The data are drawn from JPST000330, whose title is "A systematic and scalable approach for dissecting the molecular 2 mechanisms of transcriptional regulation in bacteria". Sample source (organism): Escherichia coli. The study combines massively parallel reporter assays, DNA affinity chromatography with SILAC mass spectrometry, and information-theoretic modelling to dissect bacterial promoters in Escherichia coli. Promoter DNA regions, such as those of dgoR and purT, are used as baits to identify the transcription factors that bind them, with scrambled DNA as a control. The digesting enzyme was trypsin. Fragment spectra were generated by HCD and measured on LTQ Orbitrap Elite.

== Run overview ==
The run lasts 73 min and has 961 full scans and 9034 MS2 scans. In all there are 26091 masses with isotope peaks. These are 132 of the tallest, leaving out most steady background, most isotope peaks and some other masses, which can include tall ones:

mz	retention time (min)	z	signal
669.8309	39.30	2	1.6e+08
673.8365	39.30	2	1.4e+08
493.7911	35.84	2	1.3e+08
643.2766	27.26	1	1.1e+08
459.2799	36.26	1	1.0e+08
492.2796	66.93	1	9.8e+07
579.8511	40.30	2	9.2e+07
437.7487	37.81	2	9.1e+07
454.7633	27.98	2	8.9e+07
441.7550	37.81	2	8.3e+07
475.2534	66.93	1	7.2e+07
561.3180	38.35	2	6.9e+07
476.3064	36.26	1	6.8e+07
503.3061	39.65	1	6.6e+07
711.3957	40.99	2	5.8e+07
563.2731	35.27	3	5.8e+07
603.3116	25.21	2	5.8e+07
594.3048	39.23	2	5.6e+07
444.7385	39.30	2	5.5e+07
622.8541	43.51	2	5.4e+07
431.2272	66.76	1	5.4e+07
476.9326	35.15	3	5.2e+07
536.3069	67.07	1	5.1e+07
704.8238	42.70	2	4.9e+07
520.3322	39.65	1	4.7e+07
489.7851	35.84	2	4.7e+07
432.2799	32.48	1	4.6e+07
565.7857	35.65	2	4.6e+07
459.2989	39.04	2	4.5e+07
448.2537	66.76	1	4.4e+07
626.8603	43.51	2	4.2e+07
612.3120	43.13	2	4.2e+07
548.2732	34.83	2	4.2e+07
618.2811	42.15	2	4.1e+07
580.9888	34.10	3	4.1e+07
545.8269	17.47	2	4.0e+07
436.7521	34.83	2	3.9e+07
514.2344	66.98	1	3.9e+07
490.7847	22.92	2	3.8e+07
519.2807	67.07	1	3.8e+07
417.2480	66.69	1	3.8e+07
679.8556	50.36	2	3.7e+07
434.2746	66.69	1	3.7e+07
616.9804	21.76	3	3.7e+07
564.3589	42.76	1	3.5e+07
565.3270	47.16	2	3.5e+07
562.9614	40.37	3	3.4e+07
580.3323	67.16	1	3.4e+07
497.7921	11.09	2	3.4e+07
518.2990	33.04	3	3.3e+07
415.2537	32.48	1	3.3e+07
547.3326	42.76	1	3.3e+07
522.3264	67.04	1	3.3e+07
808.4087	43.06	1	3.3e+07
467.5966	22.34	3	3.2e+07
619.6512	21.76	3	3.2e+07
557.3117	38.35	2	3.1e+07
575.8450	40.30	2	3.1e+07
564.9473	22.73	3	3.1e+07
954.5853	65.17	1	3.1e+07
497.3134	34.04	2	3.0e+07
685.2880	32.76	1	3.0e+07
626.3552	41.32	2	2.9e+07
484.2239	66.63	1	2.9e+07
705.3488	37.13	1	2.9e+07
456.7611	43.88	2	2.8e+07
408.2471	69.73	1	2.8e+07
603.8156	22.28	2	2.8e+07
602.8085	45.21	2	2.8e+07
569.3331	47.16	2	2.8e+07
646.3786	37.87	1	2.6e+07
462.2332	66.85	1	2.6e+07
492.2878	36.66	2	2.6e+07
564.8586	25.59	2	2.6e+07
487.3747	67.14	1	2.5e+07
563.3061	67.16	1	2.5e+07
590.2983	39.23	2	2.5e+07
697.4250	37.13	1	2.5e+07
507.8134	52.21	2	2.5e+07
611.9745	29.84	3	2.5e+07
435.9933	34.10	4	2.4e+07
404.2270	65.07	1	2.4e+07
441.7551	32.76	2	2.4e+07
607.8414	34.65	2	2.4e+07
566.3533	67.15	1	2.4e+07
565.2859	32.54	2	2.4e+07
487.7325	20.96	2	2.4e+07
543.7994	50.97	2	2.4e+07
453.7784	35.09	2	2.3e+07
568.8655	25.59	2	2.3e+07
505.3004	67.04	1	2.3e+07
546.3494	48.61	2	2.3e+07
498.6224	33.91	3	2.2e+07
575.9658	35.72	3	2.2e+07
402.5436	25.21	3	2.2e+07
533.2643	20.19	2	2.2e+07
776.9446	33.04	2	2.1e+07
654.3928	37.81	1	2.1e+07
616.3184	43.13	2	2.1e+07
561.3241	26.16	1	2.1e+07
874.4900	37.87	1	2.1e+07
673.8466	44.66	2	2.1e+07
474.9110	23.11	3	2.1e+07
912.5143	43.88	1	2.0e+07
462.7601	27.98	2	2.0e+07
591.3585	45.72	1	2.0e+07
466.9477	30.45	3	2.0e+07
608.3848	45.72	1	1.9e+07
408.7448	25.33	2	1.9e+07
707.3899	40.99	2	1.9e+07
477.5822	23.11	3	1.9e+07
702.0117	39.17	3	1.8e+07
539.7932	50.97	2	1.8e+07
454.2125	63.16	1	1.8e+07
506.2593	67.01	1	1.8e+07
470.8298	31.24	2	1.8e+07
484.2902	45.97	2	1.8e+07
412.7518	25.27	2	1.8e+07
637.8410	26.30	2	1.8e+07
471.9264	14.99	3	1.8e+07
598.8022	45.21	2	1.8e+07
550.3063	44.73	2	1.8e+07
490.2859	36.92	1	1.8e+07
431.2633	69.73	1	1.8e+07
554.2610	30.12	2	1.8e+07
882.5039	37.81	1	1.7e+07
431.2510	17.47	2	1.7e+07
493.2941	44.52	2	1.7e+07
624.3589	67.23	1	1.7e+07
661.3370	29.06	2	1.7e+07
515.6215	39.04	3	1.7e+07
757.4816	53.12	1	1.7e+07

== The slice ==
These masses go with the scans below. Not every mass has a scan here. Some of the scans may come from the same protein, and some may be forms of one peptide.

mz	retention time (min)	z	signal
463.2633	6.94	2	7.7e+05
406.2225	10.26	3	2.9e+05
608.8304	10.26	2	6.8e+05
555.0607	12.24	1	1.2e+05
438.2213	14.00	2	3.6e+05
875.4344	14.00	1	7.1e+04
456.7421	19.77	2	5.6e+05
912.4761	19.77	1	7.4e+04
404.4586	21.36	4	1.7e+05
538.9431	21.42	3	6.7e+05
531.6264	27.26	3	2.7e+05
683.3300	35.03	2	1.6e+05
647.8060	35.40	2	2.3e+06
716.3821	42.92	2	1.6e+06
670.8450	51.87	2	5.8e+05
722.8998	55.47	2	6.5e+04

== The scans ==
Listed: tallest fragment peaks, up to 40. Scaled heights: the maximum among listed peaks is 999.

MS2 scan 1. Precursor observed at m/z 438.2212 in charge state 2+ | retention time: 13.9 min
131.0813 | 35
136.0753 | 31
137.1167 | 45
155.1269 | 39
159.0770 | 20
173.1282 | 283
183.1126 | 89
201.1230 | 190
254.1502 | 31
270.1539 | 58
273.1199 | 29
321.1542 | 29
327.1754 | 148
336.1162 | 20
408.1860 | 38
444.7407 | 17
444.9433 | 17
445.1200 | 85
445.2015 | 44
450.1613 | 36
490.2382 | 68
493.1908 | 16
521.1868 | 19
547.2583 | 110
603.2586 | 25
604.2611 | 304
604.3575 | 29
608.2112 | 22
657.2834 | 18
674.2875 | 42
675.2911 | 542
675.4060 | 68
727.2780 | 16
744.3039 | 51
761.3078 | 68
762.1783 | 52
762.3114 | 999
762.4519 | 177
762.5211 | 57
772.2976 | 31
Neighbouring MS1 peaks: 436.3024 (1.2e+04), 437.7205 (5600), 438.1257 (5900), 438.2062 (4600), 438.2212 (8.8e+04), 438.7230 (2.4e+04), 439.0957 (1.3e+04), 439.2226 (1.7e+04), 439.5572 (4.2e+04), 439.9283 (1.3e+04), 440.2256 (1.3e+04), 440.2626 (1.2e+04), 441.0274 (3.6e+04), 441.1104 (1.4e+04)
Peptide candidates:
  ISAGGYGDK[Label:13C(6)15N(2)] (99%)
Fragment assignments: 155.1269 = y1; 270.1539 = y2; 327.1754 = y3; 490.2382 = y4; 547.2583 = y5; 201.1230 = b2; 137.1167 = y1-H2O; 183.1126 = b2-H2O; 254.1502 = b3-H2O; 173.1282 = a2; 273.1199 = int. SAGG; 336.1162 = int. YGD; 136.0753 = Imm-Y

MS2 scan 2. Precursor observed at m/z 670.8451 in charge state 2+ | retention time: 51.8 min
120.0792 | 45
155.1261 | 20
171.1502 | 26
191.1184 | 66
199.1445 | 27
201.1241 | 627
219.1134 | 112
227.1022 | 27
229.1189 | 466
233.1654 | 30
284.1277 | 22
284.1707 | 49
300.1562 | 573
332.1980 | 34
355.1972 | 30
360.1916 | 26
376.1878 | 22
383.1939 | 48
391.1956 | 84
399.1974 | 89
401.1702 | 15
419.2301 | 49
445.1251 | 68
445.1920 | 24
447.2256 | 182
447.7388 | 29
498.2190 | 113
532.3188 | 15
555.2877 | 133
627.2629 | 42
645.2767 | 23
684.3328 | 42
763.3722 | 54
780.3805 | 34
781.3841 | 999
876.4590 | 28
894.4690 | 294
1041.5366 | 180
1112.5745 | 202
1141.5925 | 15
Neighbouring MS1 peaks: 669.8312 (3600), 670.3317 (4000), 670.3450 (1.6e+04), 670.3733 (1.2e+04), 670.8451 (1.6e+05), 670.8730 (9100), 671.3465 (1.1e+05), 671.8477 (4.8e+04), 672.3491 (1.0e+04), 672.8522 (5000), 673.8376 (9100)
Peptide candidates:
  DIAFLPEGVDEK[Label:13C(6)15N(2)] (99%)
Fragment assignments: 155.1261 = y1; 284.1707 = y2; 399.1974 = y3; 555.2877 = y5; 684.3328 = y6; 781.3841 = y7; 391.1956 = y7^2+; 894.4690 = y8; 447.7388 = y8^2+; 1041.5366 = y9; 1112.5745 = y10; 229.1189 = b2; 300.1562 = b3; 447.2256 = b4; 763.3722 = y7-H2O; 876.4590 = y8-H2O; 201.1241 = a2; 419.2301 = a4; 191.1184 = int. AF-CO; 219.1134 = int. AF; 227.1022 = int. PE; 284.1277 = int. PEG; 332.1980 = int. IAF; 383.1939 = int. PEGV; 401.1702 = int. EGVD; 498.2190 = int. PEGVD; 627.2629 = int. PEGVDE; 120.0792 = Imm-F

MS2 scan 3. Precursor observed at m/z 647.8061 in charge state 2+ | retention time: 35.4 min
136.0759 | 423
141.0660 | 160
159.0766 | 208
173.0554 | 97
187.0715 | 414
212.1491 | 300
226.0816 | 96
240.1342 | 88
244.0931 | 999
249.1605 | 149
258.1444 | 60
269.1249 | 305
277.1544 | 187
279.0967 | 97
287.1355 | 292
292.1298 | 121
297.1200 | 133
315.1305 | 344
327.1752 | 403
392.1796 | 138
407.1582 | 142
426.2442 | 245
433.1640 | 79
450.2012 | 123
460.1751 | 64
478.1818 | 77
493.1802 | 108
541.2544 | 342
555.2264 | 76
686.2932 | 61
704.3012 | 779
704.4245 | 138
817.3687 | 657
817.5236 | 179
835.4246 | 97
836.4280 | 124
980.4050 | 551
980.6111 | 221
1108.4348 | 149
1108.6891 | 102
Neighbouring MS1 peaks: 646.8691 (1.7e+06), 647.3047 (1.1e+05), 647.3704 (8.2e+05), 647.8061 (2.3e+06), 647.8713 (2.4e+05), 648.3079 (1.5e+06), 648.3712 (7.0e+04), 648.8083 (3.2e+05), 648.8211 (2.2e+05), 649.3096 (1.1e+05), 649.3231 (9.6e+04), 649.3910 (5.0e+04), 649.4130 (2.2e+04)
Peptide candidates:
  ADGAYLYDVDGK[Label:13C(6)15N(2)] (99%)
Fragment assignments: 212.1491 = y2; 327.1752 = y3; 426.2442 = y4; 187.0715 = b2; 244.0931 = b3; 315.1305 = b4; 226.0816 = b3-H2O; 297.1200 = b4-H2O; 159.0766 = a2; 287.1355 = a4; 173.0554 = int. DG; 249.1605 = int. YL-CO; 277.1544 = int. YL; 279.0967 = int. YD; 292.1298 = int. GAY; 392.1796 = int. LYD; 407.1582 = int. DGAY; 136.0759 = Imm-Y

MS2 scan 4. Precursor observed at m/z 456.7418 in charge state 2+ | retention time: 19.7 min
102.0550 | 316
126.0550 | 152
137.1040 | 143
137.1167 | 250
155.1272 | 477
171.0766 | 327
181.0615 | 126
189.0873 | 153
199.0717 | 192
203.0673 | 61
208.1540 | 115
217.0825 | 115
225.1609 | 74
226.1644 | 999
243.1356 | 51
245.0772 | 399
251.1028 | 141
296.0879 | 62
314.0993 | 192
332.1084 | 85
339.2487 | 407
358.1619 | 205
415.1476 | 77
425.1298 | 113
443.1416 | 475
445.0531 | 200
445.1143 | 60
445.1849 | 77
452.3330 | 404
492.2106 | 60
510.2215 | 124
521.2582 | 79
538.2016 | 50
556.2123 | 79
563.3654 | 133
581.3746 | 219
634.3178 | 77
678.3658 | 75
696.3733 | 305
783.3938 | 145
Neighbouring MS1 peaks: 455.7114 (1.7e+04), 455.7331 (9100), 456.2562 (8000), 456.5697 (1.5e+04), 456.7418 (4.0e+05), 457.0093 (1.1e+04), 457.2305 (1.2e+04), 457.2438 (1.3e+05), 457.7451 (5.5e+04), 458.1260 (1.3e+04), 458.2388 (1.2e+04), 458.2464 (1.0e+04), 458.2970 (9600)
Peptide candidates:
  ESDELIAK[Label:13C(6)15N(2)] (99%)
Fragment assignments: 155.1272 = y1; 226.1644 = y2; 339.2487 = y3; 452.3330 = y4; 581.3746 = y5; 217.0825 = b2; 332.1084 = b3; 137.1167 = y1-H2O; 208.1540 = y2-H2O; 563.3654 = y5-H2O; 199.0717 = b2-H2O; 314.0993 = b3-H2O; 443.1416 = b4-H2O; 102.0550 = a1; 189.0873 = a2; 203.0673 = int. SD; 243.1356 = int. EL; 245.0772 = int. DE; 358.1619 = int. DEL

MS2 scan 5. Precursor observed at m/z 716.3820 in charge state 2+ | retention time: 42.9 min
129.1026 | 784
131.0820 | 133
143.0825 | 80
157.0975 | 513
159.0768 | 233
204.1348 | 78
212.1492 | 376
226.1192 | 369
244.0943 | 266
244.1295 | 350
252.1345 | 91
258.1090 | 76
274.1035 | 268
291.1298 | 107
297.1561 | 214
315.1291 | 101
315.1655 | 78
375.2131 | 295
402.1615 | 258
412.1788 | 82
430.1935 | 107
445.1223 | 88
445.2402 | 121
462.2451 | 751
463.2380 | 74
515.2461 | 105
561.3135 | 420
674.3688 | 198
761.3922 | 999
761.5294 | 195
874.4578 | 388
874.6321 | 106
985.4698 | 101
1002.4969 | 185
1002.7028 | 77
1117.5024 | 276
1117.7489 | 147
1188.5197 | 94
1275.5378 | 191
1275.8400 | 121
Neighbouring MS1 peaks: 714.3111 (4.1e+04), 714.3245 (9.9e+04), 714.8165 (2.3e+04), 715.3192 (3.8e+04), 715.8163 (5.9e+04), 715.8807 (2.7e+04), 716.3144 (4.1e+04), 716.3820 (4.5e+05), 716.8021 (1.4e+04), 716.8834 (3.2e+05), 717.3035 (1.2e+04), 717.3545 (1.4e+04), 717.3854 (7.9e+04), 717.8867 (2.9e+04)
Peptide candidates:
  GVSADQISIVSYGK[Label:13C(6)15N(2)] (99%)
Fragment assignments: 212.1492 = y2; 375.2131 = y3; 462.2451 = y4; 561.3135 = y5; 157.0975 = b2; 244.1295 = b3; 315.1655 = b4; 430.1935 = b5; 226.1192 = b3-H2O; 297.1561 = b4-H2O; 412.1788 = b5-H2O; 129.1026 = a2; 131.0820 = int. SA-CO; 159.0768 = int. SA; 244.0943 = int. DQ; 274.1035 = int. SAD; 315.1291 = int. ADQ; 402.1615 = int. SADQ

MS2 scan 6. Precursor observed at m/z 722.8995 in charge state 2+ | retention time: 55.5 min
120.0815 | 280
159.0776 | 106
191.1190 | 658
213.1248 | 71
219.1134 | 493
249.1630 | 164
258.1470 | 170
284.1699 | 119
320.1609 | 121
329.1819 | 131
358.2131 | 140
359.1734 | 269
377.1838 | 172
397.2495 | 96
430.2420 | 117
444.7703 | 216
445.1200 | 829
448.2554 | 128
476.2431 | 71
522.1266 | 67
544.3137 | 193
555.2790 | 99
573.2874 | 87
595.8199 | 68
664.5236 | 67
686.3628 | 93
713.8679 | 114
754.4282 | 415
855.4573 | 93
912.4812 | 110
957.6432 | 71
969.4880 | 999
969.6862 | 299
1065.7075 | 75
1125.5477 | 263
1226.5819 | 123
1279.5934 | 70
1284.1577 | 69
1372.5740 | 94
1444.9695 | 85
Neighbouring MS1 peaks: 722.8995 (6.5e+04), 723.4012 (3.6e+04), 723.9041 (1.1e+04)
Peptide candidates:
  AFTGVGGTPLFIEK[Label:13C(6)15N(2)] (99%)
Fragment assignments: 284.1699 = y2; 397.2495 = y3; 544.3137 = y4; 219.1134 = b2; 320.1609 = b3; 377.1838 = b4; 476.2431 = b5; 448.2554 = y8-NH3^2+; 359.1734 = b4-H2O; 191.1190 = a2; 258.1470 = int. TGV; 358.2131 = int. PLF; 120.0815 = Imm-F

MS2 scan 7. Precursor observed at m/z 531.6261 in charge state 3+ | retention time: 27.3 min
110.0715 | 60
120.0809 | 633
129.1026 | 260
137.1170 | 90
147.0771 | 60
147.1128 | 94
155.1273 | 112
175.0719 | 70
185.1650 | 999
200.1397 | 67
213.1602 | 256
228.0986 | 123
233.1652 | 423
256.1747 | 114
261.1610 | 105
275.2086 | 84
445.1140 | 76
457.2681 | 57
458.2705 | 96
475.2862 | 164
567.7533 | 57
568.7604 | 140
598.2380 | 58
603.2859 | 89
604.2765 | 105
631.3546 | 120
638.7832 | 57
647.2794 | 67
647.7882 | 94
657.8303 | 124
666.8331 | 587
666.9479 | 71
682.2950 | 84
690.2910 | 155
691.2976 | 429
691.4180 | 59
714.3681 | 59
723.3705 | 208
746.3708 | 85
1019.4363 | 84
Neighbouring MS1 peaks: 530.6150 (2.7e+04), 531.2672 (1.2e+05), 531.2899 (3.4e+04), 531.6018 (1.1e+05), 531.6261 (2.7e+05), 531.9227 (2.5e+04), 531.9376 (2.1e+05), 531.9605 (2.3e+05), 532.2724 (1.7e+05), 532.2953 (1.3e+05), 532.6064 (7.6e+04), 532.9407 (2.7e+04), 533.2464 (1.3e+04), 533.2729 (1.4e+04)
Peptide candidates:
  FLIRSETDGVEAKK (90%)
Fragment assignments: 147.1128 = y1; 275.2086 = y2; 475.2862 = y4; 631.3546 = y6; 261.1610 = b2; 129.1026 = y1-H2O; 457.2681 = y4-H2O; 458.2705 = y4-NH3; 657.8303 = y12-H2O^2+; 233.1652 = a2; 120.0809 = Imm-F

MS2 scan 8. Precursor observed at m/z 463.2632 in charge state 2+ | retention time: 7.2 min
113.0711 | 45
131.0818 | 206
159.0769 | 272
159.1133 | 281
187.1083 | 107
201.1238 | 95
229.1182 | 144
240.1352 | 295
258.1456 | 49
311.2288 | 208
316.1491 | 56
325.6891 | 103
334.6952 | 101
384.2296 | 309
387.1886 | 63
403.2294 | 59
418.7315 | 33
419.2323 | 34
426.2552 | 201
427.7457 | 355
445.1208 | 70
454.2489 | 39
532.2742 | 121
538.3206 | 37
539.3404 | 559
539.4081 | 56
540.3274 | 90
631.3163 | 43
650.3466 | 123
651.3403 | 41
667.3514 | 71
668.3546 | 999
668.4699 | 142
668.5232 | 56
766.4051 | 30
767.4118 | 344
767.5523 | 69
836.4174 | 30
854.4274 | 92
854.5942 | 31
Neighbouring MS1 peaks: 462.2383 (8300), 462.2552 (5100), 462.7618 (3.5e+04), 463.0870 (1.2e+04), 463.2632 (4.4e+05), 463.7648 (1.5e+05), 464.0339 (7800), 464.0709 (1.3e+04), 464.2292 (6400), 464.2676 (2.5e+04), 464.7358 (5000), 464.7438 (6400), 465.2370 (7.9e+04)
Peptide candidates:
  GTVQGGGLTK[Label:13C(6)15N(2)] (75%)
Fragment assignments: 540.3274 = y6; 334.6952 = y7^2+; 384.2296 = y8^2+; 159.0769 = b2; 258.1456 = b3; 325.6891 = y7-H2O^2+; 240.1352 = b3-H2O; 131.0818 = a2

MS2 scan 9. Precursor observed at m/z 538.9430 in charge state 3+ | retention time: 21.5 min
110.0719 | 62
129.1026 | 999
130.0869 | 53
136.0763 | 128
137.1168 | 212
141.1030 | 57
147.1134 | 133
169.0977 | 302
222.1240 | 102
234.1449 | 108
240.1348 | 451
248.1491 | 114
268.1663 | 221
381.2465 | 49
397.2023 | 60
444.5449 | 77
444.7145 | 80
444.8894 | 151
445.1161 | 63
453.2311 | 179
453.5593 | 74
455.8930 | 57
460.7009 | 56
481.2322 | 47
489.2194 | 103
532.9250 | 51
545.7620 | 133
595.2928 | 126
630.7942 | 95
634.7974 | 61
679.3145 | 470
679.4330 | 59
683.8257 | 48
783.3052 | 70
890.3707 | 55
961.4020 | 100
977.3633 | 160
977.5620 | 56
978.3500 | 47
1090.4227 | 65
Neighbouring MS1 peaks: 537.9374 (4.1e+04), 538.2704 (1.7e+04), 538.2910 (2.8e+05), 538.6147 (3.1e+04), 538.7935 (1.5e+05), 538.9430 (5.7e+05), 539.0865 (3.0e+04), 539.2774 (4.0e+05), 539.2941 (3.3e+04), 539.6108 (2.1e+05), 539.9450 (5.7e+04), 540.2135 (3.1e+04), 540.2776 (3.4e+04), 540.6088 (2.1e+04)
Peptide candidates:
  EKPAVLGHDEAAYSK (99%)
Fragment assignments: 147.1134 = y1; 234.1449 = y2; 397.2023 = y3; 460.7009 = y8^2+; 489.2194 = y9^2+; 545.7620 = y10^2+; 595.2928 = y11^2+; 630.7942 = y12^2+; 679.3145 = y13^2+; 453.2311 = y13^3+; 129.1026 = y1-H2O; 130.0869 = y1-NH3; 240.1348 = b2-H2O; 169.0977 = b3-H2O^2+; 532.9250 = precursor-H2O^3+; 268.1663 = int. PAV; 381.2465 = int. PAVL; 110.0719 = Imm-H; 136.0763 = Imm-Y; 453.5593 = y13^3+ isotope

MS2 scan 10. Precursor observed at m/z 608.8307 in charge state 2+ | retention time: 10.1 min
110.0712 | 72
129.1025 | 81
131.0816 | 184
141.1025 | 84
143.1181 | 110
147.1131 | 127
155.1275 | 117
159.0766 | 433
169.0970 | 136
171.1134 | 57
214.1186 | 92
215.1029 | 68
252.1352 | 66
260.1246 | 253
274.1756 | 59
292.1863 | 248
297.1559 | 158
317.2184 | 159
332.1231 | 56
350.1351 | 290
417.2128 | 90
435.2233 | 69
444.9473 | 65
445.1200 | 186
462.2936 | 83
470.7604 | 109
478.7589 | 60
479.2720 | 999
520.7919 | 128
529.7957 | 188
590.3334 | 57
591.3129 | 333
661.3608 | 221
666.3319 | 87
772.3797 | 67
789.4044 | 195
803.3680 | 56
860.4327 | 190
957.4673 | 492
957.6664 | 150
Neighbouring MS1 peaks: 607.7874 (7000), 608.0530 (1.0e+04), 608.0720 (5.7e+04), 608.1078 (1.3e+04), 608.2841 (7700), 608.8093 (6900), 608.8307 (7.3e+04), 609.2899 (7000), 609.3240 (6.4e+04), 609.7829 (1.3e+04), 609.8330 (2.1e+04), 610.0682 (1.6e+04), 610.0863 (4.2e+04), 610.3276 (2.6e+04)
Peptide candidates:
  SATPAQAQAVHK[Label:13C(6)15N(2)] (99%)
Fragment assignments: 155.1275 = y1; 292.1863 = y2; 462.2936 = y4; 479.2720 = y9^2+; 529.7957 = y10^2+; 159.0766 = b2; 260.1246 = b3; 274.1756 = y2-H2O; 470.7604 = y9-NH3^2+; 520.7919 = y10-H2O^2+; 131.0816 = a2; 141.1025 = int. PA-CO; 143.1181 = int. AV-CO; 169.0970 = int. PA; 171.1134 = int. AV; 297.1559 = int. PAQ; 110.0712 = Imm-H

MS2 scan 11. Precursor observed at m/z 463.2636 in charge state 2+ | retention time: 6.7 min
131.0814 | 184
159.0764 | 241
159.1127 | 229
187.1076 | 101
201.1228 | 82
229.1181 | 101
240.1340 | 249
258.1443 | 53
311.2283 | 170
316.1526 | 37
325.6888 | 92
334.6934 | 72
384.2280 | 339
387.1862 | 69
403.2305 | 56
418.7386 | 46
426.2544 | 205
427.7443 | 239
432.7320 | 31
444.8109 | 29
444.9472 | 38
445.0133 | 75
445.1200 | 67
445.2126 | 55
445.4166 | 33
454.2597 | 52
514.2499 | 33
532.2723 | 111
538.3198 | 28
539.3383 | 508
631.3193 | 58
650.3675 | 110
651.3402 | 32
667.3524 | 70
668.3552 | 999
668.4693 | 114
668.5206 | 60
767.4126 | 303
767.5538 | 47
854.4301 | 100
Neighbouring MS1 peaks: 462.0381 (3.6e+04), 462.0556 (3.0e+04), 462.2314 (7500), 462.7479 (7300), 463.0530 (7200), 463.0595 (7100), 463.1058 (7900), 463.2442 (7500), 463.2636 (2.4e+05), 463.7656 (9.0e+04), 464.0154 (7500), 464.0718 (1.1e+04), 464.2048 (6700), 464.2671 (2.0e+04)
Peptide candidates:
  GTVQGGGLTK[Label:13C(6)15N(2)] (55%)
Fragment assignments: 334.6934 = y7^2+; 384.2280 = y8^2+; 159.0764 = b2; 258.1443 = b3; 650.3675 = y7-H2O; 325.6888 = y7-H2O^2+; 240.1340 = b3-H2O; 131.0814 = a2; 454.2597 = precursor-H2O^2+; 201.1228 = int. TV

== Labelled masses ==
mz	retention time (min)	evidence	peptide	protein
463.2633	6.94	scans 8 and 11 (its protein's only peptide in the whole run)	GTVQGGGLTK[Label:13C(6)15N(2)] (uncertain)	lpxA, if the peptide is right (rests on one peptide)
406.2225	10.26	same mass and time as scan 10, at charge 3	SATPAQAQAVHK[Label:13C(6)15N(2)]	tpiA
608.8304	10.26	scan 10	SATPAQAQAVHK[Label:13C(6)15N(2)]	tpiA
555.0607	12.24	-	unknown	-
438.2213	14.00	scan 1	ISAGGYGDK[Label:13C(6)15N(2)]	rcsB
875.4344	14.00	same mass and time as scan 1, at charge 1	ISAGGYGDK[Label:13C(6)15N(2)]	rcsB
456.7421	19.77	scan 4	ESDELIAK[Label:13C(6)15N(2)]	tpiA
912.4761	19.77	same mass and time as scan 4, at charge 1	ESDELIAK[Label:13C(6)15N(2)]	tpiA
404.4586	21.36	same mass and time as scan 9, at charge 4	EKPAVLGHDEAAYSK	pal
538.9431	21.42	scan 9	EKPAVLGHDEAAYSK	pal
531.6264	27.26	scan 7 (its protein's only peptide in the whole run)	FLIRSETDGVEAKK	yciE (rests on one peptide)
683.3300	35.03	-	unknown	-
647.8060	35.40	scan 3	ADGAYLYDVDGK[Label:13C(6)15N(2)]	hemL
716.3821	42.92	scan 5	GVSADQISIVSYGK[Label:13C(6)15N(2)]	pal
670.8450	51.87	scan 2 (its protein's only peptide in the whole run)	DIAFLPEGVDEK[Label:13C(6)15N(2)]	tabA (rests on one peptide)
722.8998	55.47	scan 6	AFTGVGGTPLFIEK[Label:13C(6)15N(2)]	hemL

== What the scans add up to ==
- Scans 3 and 6: 2 peptides of Glutamate-1-semialdehyde 2,1-aminomutase (hemL, Q8X4V5). These scans cover residues 25-50 of its 426 residues.
- Scans 4 and 10: 2 peptides of Triosephosphate isomerase (tpiA, P0A860). These scans cover residues 104-111 and 177-188 of its 255 residues.
- Scans 5 and 9: 2 peptides of Peptidoglycan-associated lipoprotein (pal, P0A913). These scans cover residues 137-165 of its 173 residues.